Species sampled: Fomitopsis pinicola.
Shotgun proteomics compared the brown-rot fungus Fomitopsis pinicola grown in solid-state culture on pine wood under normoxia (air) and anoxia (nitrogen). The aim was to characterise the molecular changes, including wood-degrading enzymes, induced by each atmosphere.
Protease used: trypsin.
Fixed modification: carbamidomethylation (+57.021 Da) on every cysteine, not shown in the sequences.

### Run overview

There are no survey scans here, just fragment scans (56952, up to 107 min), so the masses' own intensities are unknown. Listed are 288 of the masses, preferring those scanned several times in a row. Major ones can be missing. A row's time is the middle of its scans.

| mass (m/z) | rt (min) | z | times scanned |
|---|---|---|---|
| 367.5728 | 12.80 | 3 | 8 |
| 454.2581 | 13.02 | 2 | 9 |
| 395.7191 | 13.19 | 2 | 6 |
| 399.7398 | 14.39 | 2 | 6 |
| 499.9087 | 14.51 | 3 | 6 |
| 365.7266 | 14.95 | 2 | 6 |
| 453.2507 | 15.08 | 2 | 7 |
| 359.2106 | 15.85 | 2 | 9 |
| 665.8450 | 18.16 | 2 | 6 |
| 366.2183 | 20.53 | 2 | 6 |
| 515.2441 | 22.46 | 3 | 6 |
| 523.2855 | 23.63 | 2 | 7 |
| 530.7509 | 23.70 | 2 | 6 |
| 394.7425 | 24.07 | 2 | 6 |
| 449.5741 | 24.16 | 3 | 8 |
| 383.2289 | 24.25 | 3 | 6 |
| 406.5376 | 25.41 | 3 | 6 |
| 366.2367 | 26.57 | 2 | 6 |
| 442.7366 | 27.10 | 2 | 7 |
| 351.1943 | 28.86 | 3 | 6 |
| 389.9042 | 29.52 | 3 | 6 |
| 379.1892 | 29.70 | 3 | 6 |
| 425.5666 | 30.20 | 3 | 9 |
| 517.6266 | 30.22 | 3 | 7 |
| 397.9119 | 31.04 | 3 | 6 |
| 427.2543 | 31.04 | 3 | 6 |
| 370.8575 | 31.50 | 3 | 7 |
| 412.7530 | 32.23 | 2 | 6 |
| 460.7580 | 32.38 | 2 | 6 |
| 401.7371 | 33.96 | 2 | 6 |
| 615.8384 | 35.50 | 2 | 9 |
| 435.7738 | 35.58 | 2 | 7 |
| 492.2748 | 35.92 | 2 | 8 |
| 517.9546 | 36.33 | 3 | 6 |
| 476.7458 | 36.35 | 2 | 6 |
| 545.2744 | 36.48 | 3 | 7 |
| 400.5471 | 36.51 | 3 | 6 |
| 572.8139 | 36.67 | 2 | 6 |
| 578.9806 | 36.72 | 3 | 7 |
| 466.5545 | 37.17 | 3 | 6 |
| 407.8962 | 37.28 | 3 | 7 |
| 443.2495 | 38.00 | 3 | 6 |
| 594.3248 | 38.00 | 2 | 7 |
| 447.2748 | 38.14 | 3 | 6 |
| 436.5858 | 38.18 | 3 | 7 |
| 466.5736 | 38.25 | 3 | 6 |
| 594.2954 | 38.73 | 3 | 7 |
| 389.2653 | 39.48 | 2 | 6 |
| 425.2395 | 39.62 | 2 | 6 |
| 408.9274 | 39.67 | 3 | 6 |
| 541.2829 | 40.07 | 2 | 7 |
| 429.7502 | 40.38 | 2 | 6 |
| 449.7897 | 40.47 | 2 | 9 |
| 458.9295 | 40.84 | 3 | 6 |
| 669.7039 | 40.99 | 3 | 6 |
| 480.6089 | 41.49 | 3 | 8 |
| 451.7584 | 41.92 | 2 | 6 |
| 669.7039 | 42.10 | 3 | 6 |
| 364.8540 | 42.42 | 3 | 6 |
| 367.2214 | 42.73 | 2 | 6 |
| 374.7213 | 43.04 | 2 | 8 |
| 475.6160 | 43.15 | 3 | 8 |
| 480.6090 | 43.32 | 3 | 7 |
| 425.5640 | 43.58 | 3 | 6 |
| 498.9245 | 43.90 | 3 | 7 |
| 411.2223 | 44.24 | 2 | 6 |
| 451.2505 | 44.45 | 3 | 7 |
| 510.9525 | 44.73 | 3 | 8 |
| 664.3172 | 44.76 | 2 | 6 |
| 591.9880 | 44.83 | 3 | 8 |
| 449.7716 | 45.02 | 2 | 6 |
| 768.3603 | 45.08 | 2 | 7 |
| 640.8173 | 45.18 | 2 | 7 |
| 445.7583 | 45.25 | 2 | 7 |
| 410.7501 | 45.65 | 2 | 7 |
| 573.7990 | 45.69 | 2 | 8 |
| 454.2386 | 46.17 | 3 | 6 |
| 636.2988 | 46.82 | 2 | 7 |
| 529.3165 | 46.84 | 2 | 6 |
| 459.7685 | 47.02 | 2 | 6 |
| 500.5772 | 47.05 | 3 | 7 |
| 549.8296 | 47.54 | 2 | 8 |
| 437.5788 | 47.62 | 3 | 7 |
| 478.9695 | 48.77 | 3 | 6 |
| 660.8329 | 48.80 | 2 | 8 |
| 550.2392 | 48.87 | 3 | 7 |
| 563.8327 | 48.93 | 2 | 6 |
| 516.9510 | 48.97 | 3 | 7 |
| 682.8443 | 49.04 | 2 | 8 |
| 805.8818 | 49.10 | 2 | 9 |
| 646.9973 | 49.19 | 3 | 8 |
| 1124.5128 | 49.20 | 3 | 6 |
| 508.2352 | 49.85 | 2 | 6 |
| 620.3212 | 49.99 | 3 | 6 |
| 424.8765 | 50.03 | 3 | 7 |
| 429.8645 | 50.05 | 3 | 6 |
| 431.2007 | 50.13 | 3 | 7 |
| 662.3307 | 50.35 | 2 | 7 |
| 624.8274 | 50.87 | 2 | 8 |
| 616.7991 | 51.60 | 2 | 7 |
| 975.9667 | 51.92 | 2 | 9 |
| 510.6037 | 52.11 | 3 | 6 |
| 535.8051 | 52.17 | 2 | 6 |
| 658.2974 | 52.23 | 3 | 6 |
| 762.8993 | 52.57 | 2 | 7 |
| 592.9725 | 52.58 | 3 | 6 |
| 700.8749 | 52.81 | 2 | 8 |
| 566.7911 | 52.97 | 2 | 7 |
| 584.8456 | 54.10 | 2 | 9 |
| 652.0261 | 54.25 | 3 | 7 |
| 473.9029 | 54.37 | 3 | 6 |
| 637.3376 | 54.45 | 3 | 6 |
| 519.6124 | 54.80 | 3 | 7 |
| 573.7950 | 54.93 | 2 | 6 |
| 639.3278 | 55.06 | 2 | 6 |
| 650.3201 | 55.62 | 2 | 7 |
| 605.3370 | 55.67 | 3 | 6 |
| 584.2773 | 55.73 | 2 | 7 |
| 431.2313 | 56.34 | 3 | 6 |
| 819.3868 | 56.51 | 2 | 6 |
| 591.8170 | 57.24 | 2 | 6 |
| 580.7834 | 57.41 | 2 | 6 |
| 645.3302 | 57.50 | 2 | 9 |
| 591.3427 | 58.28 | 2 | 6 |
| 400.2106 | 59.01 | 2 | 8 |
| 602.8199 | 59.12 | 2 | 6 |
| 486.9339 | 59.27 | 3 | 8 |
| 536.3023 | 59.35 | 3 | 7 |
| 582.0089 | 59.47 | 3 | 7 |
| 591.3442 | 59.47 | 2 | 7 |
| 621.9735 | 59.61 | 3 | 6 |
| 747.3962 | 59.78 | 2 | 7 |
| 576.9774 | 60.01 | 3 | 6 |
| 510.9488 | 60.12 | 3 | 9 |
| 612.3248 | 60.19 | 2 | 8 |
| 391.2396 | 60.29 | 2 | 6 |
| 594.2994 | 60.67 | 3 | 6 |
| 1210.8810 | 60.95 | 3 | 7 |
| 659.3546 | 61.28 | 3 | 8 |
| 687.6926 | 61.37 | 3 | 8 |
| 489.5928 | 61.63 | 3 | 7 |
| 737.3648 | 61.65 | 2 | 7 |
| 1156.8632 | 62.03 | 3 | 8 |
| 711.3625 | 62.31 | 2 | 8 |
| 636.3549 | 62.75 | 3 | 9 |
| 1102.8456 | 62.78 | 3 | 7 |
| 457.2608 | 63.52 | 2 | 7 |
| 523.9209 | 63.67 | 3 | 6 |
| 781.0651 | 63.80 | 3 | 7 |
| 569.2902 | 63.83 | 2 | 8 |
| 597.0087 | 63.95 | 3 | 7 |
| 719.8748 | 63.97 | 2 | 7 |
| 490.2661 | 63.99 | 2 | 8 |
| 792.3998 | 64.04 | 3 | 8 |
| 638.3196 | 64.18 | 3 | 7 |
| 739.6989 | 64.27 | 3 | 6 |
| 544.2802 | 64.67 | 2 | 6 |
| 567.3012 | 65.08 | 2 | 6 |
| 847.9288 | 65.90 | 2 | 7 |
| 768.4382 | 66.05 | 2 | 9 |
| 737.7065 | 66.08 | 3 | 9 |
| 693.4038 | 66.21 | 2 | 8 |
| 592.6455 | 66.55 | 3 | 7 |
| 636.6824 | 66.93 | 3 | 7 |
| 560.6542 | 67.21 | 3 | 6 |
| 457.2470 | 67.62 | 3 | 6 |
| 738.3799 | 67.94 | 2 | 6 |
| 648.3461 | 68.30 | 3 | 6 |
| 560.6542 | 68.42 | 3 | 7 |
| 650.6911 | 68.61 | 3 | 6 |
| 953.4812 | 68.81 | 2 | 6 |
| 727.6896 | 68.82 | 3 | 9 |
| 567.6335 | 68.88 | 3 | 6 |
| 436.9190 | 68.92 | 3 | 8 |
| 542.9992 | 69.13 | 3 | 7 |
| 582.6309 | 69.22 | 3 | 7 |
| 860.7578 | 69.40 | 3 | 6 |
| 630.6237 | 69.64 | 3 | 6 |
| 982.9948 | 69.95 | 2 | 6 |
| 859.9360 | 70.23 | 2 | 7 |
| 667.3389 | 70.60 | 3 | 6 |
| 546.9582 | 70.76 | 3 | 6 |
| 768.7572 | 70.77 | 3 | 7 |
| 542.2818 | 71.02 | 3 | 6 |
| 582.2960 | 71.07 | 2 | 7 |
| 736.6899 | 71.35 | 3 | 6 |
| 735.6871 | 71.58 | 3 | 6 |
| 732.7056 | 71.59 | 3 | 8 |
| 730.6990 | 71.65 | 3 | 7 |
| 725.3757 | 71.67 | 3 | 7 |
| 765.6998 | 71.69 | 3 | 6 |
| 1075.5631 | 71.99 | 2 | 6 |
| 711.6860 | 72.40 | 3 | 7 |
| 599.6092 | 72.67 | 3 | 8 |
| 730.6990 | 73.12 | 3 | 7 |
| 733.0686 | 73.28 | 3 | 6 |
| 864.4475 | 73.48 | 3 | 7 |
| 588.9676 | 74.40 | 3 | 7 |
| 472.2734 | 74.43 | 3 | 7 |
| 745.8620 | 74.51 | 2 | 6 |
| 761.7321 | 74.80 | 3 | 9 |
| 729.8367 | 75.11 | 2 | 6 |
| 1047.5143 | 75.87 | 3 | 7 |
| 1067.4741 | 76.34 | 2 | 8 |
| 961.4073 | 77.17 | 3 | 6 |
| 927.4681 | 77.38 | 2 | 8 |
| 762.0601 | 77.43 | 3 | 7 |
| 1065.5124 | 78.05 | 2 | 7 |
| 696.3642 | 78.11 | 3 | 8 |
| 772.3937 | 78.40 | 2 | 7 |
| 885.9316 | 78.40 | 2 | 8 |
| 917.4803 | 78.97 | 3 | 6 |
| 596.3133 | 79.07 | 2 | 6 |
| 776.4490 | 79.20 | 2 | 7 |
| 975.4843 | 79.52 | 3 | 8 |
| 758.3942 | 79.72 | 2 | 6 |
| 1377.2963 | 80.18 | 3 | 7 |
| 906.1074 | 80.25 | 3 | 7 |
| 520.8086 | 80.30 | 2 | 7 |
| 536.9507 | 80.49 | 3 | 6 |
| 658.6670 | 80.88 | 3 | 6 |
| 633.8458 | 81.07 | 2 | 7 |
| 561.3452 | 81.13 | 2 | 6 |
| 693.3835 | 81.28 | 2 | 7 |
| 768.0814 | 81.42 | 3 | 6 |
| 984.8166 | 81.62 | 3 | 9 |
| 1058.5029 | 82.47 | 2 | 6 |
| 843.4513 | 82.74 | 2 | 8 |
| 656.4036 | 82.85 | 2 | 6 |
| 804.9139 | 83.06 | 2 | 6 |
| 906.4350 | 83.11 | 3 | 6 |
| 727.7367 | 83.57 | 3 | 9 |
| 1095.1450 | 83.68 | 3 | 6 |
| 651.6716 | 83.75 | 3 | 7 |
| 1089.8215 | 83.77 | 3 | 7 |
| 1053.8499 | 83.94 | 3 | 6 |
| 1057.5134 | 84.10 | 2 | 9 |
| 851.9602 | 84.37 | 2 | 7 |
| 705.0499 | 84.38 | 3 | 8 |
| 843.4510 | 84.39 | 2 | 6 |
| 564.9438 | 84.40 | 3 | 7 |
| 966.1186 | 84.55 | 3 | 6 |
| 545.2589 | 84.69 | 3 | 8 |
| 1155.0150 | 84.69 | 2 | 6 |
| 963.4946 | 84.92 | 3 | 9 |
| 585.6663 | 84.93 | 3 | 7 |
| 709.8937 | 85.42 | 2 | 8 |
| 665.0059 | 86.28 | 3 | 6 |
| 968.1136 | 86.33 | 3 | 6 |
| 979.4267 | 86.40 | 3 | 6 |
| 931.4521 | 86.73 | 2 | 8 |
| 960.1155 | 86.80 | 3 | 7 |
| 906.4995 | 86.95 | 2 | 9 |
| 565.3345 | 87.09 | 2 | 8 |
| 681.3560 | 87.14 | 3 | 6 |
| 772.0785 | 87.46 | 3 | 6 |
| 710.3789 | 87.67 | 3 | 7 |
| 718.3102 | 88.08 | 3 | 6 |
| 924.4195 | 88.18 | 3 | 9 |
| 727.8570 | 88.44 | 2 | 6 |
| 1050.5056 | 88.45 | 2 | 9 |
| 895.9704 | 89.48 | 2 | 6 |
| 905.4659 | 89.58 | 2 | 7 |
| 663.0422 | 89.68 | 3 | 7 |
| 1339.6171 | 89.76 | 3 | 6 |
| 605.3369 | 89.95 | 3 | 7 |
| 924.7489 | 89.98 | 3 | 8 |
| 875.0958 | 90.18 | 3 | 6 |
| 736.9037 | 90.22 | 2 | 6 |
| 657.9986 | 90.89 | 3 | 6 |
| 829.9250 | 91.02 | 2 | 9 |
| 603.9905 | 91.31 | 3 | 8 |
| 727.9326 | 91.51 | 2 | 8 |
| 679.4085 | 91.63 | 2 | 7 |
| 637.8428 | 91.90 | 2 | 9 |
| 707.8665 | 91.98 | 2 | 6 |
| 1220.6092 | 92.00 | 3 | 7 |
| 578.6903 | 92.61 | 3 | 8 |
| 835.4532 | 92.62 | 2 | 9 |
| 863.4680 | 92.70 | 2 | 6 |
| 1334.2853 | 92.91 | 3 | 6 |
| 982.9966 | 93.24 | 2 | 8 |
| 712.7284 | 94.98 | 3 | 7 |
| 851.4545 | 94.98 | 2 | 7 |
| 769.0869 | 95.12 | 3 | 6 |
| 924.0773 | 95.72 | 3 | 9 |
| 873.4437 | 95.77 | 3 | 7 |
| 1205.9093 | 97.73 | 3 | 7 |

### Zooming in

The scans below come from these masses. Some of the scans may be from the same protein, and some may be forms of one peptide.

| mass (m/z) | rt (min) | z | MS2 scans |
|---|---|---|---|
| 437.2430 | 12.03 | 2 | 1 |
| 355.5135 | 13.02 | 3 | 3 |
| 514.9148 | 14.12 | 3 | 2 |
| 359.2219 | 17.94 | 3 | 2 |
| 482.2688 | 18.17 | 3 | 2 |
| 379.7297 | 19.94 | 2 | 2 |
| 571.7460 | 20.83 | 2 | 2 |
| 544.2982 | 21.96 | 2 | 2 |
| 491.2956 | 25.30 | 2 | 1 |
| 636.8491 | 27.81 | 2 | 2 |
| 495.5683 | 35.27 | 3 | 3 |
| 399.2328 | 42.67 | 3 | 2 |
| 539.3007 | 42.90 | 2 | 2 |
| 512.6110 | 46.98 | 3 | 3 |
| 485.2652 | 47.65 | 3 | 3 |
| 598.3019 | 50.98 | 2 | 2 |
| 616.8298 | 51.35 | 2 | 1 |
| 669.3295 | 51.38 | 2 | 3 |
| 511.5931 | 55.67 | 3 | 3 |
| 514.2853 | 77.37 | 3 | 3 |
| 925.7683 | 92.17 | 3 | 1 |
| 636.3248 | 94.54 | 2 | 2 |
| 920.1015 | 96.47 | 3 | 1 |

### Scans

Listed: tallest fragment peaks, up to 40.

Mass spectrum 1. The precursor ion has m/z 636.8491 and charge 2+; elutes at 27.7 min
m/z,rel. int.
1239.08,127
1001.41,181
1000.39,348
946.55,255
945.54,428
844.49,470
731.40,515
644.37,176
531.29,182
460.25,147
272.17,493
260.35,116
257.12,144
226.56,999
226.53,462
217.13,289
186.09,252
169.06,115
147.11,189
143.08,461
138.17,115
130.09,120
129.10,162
Peptide call: AAGQTLSLANAQK (prob. 0.99)
Peak labels: y1-18 = 129.10 | y1-17 = 130.09 | b2 = 143.08 | y1 = 147.11 | int(AGQ) = 257.12 | y4 = 460.25 | y5 = 531.29 | y6 = 644.37 | y7 = 731.40 | y8 = 844.49 | y9 = 945.54

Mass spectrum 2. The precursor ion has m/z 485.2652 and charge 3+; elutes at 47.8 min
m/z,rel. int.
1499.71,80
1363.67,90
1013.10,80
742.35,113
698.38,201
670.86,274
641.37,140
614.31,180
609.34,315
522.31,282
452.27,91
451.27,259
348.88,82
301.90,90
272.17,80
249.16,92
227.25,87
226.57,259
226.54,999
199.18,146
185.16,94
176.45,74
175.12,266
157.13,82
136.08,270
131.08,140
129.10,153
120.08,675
Peptide call: IIREEGFSALYR (prob. 0.99)
Peak labels: imm. F = 120.08 | imm. Y = 136.08 | y1 = 175.12 | a2 = 199.18 | y3 = 451.27 | y4 = 522.31 | y5 = 609.34 | y10^2 = 614.31 | b5 = 641.37 | y11^2 = 670.86 | b6 = 698.38

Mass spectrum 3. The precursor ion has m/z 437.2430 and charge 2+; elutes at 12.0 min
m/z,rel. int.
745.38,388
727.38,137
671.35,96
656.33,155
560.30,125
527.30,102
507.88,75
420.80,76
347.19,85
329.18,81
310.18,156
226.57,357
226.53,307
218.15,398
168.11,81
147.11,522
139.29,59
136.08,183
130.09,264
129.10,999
Peptide call: KGQGGVEAK (prob. 0.99)
Peak labels: y1-18 = 129.10 | y1-17 = 130.09 | y1 = 147.11 | b2-18 = 168.11 | y2 = 218.15 | y3-18 = 329.18 | y3 = 347.19 | b6 = 527.30 | y6 = 560.30 | b7 = 656.33 | b8 = 727.38 | y8 = 745.38

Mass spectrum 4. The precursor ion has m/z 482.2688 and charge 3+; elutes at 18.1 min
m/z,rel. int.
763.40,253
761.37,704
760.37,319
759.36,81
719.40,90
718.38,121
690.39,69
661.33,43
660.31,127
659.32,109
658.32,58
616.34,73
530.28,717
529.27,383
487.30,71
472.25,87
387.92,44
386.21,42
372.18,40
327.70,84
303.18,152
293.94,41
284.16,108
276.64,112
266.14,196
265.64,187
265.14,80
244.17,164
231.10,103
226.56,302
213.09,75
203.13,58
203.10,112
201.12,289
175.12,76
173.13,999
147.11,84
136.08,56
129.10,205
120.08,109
Peptide call: TQKNPLFESRPK (prob. 0.90)
Peak labels: imm. F = 120.08 | y1-18 = 129.10 | y1 = 147.11 | b2-17 = 213.09 | y2 = 244.17 | b5-17^2 = 276.64 | b4 = 472.25 | y4 = 487.30 | y5 = 616.34 | y6 = 763.40

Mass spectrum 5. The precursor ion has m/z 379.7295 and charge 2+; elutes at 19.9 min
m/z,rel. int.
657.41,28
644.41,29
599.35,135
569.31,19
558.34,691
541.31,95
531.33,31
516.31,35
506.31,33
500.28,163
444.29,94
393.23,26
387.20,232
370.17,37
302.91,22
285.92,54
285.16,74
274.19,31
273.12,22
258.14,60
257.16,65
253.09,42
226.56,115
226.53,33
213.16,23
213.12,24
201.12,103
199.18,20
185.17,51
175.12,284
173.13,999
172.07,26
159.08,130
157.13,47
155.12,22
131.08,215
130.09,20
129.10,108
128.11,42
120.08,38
Peptide call: TVNGLVR (prob. 0.95)
Peak labels: int(NG) = 172.07 | a2 = 173.13 | y1 = 175.12 | int(LV-28) = 185.17 | b2 = 201.12 | int(LV) = 213.16 | y2-17 = 257.16 | y2 = 274.19 | int(NGL) = 285.16 | y4 = 444.29 | y5-17 = 541.31 | y5 = 558.34 | y6 = 657.41

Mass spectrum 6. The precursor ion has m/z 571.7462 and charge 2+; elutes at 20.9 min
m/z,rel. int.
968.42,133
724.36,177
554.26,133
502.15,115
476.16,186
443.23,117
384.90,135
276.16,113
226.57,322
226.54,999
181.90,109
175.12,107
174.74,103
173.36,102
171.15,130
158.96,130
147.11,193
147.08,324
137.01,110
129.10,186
Peptide call: SSDEGLYDEK (prob. 0.99)
Peak labels: y1-18 = 129.10 | a2 = 147.08 | y1 = 147.11 | y2 = 276.16 | b5 = 476.16 | y4 = 554.26 | y6 = 724.36 | y8 = 968.42

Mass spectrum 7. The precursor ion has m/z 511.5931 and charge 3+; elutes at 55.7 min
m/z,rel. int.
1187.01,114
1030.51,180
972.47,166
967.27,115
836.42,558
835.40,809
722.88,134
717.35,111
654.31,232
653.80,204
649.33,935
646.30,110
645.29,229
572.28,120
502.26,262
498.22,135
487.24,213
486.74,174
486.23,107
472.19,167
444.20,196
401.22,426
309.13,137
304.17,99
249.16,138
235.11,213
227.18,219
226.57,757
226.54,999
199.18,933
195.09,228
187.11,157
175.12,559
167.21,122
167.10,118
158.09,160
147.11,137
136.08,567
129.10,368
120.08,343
Peptide call: ILYNGHWFTPER (prob. 0.99)
Peak labels: imm. F = 120.08 | imm. Y = 136.08 | y1-17 = 158.09 | y1 = 175.12 | int(GH) = 195.09 | a2 = 199.18 | b2 = 227.18 | int(NGH) = 309.13 | y3 = 401.22 | int(YNGH) = 472.19 | y7^2 = 486.74 | y4 = 502.26 | y9^2 = 572.28 | y10-17^2 = 645.29 | y5 = 649.33 | y10^2 = 653.80 | y10^2 isotope = 654.31 | y6 = 835.40 | y7 = 972.47

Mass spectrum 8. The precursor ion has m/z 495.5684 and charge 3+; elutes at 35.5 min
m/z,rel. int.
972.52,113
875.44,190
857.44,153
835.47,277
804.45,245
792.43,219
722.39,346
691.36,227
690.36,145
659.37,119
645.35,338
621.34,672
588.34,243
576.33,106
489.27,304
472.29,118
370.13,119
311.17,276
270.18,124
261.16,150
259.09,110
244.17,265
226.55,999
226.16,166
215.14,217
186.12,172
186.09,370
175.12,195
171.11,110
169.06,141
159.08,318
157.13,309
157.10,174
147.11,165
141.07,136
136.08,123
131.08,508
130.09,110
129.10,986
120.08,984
Peptide call: SAEEEFFSEGKPK (prob. 0.90)
Peak labels: imm. F = 120.08 | y1-18 = 129.10 | y1-17 = 130.09 | a2 = 131.08 | b2-18 = 141.07 | y1 = 147.11 | b2 = 159.08 | y2-18 = 226.16 | y2 = 244.17 | y7 = 792.43

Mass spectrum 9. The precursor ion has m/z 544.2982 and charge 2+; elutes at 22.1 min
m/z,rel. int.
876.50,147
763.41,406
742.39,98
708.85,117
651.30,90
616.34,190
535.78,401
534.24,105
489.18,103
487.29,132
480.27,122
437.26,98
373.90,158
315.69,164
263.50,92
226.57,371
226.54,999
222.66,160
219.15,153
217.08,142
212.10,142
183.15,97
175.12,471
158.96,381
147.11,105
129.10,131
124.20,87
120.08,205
Compared with scan 4, the neutral mass is about 357.20 Da lighter. The peaks in common include that scan's y1, y4, y5 and y6.
Peptide call: NPLFESRPK (prob. 0.99)
Peak labels: imm. F = 120.08 | y1-18 = 129.10 | y1 = 147.11 | b2 = 212.10 | y4 = 487.29 | p-17^2 = 535.78 | y5 = 616.34 | y6 = 763.41 | y7 = 876.50

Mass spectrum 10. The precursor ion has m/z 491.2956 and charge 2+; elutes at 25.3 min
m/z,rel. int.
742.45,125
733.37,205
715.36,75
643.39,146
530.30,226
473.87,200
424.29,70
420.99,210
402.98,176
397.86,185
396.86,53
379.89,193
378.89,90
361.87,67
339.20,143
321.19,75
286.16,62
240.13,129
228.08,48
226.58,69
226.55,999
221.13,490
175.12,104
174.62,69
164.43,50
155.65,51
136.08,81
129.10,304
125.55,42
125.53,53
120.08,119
Peptide call: [Gln->pyro-Glu]-QKVILNQR (prob. 0.99)
Peak labels: y1 = 175.12 | b2 = 240.13 | y2-17 = 286.16 | b3-18 = 321.19 | b3 = 339.20 | y4 = 530.30 | y5 = 643.39 | y6 = 742.45

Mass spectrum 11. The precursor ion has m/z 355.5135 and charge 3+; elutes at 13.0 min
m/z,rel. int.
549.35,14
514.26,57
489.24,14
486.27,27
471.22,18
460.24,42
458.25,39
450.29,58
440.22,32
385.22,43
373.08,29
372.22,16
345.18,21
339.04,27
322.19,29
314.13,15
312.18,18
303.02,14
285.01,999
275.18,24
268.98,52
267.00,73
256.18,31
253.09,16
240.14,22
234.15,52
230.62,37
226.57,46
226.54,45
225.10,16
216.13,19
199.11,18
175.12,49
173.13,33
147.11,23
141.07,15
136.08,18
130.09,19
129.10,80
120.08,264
Peptide call: EKEAFPESK (prob. 0.90)
Peak labels: imm. F = 120.08 | y1-18 = 129.10 | y1-17 = 130.09 | y1 = 147.11 | y2-18 = 216.13 | y4^2 = 230.62 | y2 = 234.15 | b2-18 = 240.14 | int(PES) = 314.13 | y3-18 = 345.18 | b4-18 = 440.22 | y4 = 460.24

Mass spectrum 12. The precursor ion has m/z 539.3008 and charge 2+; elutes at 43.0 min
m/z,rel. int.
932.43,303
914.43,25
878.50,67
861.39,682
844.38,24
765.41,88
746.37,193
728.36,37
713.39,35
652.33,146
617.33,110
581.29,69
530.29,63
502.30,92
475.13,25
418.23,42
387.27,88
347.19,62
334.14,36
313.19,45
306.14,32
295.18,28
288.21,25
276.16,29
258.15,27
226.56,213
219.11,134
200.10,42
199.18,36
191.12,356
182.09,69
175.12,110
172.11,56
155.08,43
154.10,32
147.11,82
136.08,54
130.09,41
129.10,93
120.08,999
Peptide call: QALLAYAAEK (prob. 0.99)
Peak labels: y1-18 = 129.10 | y1-17 = 130.09 | imm. Y = 136.08 | y1 = 147.11 | a2 = 172.11 | b2-18 = 182.09 | b2 = 200.10 | y2-18 = 258.15 | y2 = 276.16 | b3-18 = 295.18 | int(AYA) = 306.14 | b3 = 313.19 | y3 = 347.19 | y4 = 418.23 | p-18^2 = 530.29 | y5 = 581.29 | y6 = 652.33 | y7 = 765.41 | y8 = 878.50
Further peaks fit a co-eluting peptide: FADEDDVLR [z=2] - y1 = 175.12 | b2 = 219.11 | y2 = 288.21 | b3 = 334.14 | y3 = 387.27 | y4 = 502.30 | y5 = 617.33 | y6 = 746.37 | y7 = 861.39 | y8 = 932.43

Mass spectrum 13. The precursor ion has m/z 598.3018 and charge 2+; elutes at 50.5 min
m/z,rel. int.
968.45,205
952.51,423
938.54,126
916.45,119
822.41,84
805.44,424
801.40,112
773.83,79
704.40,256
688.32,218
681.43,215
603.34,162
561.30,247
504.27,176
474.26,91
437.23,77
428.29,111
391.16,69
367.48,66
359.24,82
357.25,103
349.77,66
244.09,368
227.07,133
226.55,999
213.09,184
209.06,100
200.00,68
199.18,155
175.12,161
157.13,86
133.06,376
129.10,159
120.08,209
Peptide call: DQFTTVELSR (prob. 0.99)
Peak labels: imm. F = 120.08 | y1 = 175.12 | b2-17 = 227.07 | b2 = 244.09 | b3 = 391.16 | y4 = 504.27 | y5 = 603.34 | y6 = 704.40 | y7 = 805.44 | b8-18 = 916.45 | y8 = 952.51

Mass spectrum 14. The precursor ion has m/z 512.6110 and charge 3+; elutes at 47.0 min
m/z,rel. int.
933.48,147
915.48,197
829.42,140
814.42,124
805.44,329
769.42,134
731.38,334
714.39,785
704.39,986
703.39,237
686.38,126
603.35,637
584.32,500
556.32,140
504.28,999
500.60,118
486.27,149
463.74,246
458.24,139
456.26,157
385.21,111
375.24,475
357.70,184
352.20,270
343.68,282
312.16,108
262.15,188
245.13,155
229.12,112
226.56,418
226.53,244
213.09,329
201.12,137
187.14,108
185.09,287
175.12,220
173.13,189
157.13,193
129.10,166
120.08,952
Against scan 13, this peptide measures about 340.22 Da heavier. The peaks in common include that scan's y1, y4, y5, y6 and y7. Shifted by that mass: scan 13's b2 to 584.32 (b5 here), b3 to 731.38 (b6 here).
Peptide call: ALRDQFTTVELSR (prob. 0.99)
Peak labels: imm. F = 120.08 | a2 = 157.13 | int(TV-28) = 173.13 | y1 = 175.12 | int(TV) = 201.12 | int(VE) = 229.12 | y2-17 = 245.13 | y2 = 262.15 | y3 = 375.24 | b4 = 456.26 | b8-18^2 = 458.24 | y4-18 = 486.27 | y4 = 504.28 | a5 = 556.32 | b5 = 584.32 | y5 = 603.35 | y6-18 = 686.38 | a6 = 703.39 | y6 = 704.39 | b6 = 731.38 | y7 = 805.44 | b7-18 = 814.42 | b8-18 = 915.48 | b8 = 933.48

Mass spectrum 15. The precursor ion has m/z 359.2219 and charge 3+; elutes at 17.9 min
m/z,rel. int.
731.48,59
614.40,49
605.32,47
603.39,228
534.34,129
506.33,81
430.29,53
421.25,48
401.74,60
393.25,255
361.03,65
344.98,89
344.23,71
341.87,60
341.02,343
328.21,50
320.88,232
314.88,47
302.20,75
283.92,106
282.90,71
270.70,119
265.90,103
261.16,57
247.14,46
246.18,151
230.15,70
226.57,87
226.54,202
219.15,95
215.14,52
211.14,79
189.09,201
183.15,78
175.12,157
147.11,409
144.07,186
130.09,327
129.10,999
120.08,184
Peptide call: DTKKPLFVK (prob. 0.99)
Peak labels: imm. F = 120.08 | y1-18 = 129.10 | y1-17 = 130.09 | y1 = 147.11 | a2 = 189.09 | y2 = 246.18 | y5^2 = 302.20 | y8^3 = 320.88 | y3 = 393.25 | y7^2 = 430.29 | y4 = 506.33 | y5 = 603.39 | y6 = 731.48

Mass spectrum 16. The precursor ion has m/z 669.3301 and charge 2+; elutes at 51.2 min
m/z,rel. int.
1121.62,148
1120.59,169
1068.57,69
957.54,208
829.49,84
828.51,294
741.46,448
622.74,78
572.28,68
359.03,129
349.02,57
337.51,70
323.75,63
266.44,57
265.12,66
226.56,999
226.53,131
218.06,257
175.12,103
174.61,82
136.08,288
Peptide call: GCYESPAATILR (prob. 0.90)
Peak labels: imm. Y = 136.08 | y1 = 175.12 | b2 = 218.06 | y7 = 741.46 | y9 = 957.54 | y10 = 1120.59

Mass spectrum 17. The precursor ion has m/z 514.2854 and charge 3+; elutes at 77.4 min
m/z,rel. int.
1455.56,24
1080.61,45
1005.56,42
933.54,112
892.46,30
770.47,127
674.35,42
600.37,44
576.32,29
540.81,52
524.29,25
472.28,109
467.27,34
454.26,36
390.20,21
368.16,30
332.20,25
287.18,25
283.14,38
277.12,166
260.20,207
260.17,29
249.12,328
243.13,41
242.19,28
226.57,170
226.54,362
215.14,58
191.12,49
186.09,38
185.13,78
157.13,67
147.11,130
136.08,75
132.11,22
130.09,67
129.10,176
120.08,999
Peptide call: FELAFYGLKPDIK (prob. 0.99)
Peak labels: imm. F = 120.08 | y1-18 = 129.10 | y1-17 = 130.09 | imm. Y = 136.08 | y1 = 147.11 | int(LA-28) = 157.13 | int(LA) = 185.13 | int(EL-28) = 215.14 | y2-18 = 242.19 | int(EL) = 243.13 | a2 = 249.12 | y2 = 260.20 | b2 = 277.12 | int(FYG) = 368.16 | b3 = 390.20 | y4-18 = 454.26 | y8^2 = 467.27 | y4 = 472.28 | y9^2 = 540.81 | y10^2 = 576.32 | y5 = 600.37 | y7 = 770.47 | y8 = 933.54 | y9 = 1080.61

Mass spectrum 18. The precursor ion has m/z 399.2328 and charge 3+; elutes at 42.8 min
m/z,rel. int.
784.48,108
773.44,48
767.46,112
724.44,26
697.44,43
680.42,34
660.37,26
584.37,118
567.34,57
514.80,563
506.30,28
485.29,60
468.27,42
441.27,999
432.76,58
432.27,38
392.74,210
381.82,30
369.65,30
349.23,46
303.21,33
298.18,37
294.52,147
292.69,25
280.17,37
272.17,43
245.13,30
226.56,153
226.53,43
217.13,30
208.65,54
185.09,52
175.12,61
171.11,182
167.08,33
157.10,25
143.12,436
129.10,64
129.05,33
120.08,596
Peptide call: KFFLEDLKR (prob. 0.99)
Peak labels: imm. F = 120.08 | y1 = 175.12 | y3^2 = 208.65 | y2 = 303.21 | y5 = 660.37 | y6 = 773.44

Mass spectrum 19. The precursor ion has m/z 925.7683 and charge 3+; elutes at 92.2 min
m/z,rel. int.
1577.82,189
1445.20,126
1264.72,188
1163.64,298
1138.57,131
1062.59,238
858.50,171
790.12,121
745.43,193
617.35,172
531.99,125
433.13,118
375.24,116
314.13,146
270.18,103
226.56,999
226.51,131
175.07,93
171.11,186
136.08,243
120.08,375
Peptide call: QSSM[Oxidation]DELGGFEPTDTTGFIQIESIR with an M+1 precursor (prob. 0.90)
Peak labels: imm. F = 120.08 | int(PTD) = 314.13 | y3 = 375.24 | y5 = 617.35 | y6 = 745.43 | y7 = 858.50 | y9 = 1062.59 | y10 = 1163.64 | y14 = 1577.82

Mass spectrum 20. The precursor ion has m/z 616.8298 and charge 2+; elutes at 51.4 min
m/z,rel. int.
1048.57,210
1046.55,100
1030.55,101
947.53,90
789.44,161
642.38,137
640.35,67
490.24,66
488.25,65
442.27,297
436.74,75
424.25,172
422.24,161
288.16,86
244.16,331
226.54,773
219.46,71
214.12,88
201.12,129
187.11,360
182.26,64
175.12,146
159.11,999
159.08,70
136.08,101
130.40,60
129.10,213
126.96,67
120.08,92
Peptide call: no confident match

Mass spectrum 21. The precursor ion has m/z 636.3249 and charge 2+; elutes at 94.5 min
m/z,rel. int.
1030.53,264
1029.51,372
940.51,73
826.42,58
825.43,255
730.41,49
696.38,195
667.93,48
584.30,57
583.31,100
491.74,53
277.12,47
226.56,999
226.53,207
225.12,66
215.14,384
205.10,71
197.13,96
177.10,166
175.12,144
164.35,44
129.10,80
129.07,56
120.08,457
Peptide call: no reliable match

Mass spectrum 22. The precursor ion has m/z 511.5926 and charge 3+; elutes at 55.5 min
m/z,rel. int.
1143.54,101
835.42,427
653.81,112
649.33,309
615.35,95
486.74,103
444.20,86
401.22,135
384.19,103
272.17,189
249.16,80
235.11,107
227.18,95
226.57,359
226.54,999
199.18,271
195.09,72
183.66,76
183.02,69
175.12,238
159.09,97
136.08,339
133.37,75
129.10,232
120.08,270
Same precursor as scan 7 and at about the same time. The peaks in common include scan 7's b2, y1, y3, y5, y6, y7^2 and y10^2.
Peptide call: ILYNGHWFTPER (prob. 0.99)
Peak labels: imm. F = 120.08 | imm. Y = 136.08 | imm. W = 159.09 | y1 = 175.12 | int(GH) = 195.09 | a2 = 199.18 | b2 = 227.18 | y3-17 = 384.19 | y3 = 401.22 | y7^2 = 486.74 | y5 = 649.33 | y10^2 = 653.81 | y6 = 835.42 | y9 = 1143.54

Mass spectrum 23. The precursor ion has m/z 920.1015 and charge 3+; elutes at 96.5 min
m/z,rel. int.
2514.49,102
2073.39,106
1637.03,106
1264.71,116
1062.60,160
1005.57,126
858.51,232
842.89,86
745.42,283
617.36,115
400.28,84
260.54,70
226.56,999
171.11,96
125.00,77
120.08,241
Peptide call: QSSMDELGGFEPTDTTGFIQIESIR (prob. 0.90)
Peak labels: imm. F = 120.08 | int(LG) = 171.11 | y5 = 617.36 | y6 = 745.42 | y7 = 858.51 | y8 = 1005.57 | y9 = 1062.60 | y11 = 1264.71

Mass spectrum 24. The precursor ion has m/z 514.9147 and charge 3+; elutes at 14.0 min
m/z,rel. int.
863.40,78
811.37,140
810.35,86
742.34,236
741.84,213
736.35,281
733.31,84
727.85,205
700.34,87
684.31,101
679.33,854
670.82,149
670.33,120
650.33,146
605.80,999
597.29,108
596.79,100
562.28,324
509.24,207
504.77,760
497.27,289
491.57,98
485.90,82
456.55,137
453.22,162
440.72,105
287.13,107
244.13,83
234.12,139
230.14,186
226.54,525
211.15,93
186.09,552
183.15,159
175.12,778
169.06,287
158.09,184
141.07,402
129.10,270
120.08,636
Peptide call: ANFSDKYEEQRR (prob. 0.99)
Peak labels: imm. F = 120.08 | a2 = 158.09 | b2-17 = 169.06 | y1 = 175.12 | b2 = 186.09 | y3^2 = 230.14 | int(DK) = 244.13 | y6^2 = 440.72 | y10^3 = 453.22 | y7^2 = 504.77 | p-17^3 = 509.24 | y8^2 = 562.28 | y9-18^2 = 596.79 | y9-17^2 = 597.29 | y9^2 = 605.80 | y10-18^2 = 670.33 | y10-18^2 isotope = 670.82 | y10^2 = 679.33 | y5-17 = 700.34 | y11^2 = 736.35 | y6-17 = 863.40

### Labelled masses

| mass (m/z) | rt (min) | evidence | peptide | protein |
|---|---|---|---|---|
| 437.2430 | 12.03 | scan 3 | KGQGGVEAK | Argininosuccinate synthase (S8E7H7) |
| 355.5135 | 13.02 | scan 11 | EKEAFPESK | 60S ribosomal protein L6 (S8EKC1) |
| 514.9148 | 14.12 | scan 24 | ANFSDKYEEQRR | 60S ribosomal protein L8 (S8DYJ1) |
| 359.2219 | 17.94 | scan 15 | DTKKPLFVK | 60S ribosomal protein L8 (S8DYJ1) |
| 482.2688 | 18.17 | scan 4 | TQKNPLFESRPK | 60S ribosomal protein L8 (S8DYJ1) |
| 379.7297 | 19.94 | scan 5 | TVNGLVR | Argininosuccinate synthase (S8E7H7) |
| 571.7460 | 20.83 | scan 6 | SSDEGLYDEK | Argininosuccinate synthase (S8E7H7) |
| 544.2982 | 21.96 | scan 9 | NPLFESRPK | 60S ribosomal protein L8 (S8DYJ1) |
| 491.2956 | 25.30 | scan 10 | [Gln->pyro-Glu]-QKVILNQR | 60S ribosomal protein L8 (S8DYJ1) |
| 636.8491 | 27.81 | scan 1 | AAGQTLSLANAQK | 60S ribosomal protein L8 (S8DYJ1) |
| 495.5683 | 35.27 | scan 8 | SAEEEFFSEGKPK | 60S ribosomal protein L6 (S8EKC1) |
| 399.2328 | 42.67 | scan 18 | KFFLEDLKR | Argininosuccinate synthase (S8E7H7) |
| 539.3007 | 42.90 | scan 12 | QALLAYAAEK | Argininosuccinate synthase (S8E7H7) |
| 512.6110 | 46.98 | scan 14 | ALRDQFTTVELSR | Argininosuccinate synthase (S8E7H7) |
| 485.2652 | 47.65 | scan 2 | IIREEGFSALYR | Mitochondrial carrier (S8ECT7) |
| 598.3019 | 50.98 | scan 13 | DQFTTVELSR | Argininosuccinate synthase (S8E7H7) |
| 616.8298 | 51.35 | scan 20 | no label | - |
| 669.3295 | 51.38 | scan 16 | GCYESPAATILR | Argininosuccinate synthase (S8E7H7) |
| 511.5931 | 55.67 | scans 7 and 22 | ILYNGHWFTPER | Argininosuccinate synthase (S8E7H7) |
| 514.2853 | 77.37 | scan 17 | FELAFYGLKPDIK | Argininosuccinate synthase (S8E7H7) |
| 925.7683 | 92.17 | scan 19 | QSSM[Oxidation]DELGGFEPTDTTGFIQIESIR with an M+1 precursor | Argininosuccinate synthase (S8E7H7) |
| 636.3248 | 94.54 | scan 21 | no label | - |
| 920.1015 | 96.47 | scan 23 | QSSMDELGGFEPTDTTGFIQIESIR | Argininosuccinate synthase (S8E7H7) |

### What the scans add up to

- Scans 1, 4, 9, 10, 15 and 24: 6 peptides of 60S ribosomal protein L8 (FOMPIDRAFT_1127094, S8DYJ1, Fomitopsis schrenkii). These scans cover residues 60-71, 100-107, 163-171, 258-269 and 290-302 of its 303 residues.
- Scans 3, 5, 6, 7, 12, 13, 14, 16, 17, 18, 19, 22 and 23: 11 peptides of Argininosuccinate synthase (FOMPIDRAFT_1023530, S8E7H7, Fomitopsis schrenkii). These scans cover residues 59-67, 129-141, 159-168, 281-292, 309-333, 346-352, 366-400 and 411-419 of its 426 residues.
- Scans 8 and 11: 2 peptides of 60S ribosomal protein L6 (FOMPIDRAFT_1022302, S8EKC1, Fomitopsis schrenkii). These scans cover residues 175-196 of its 238 residues.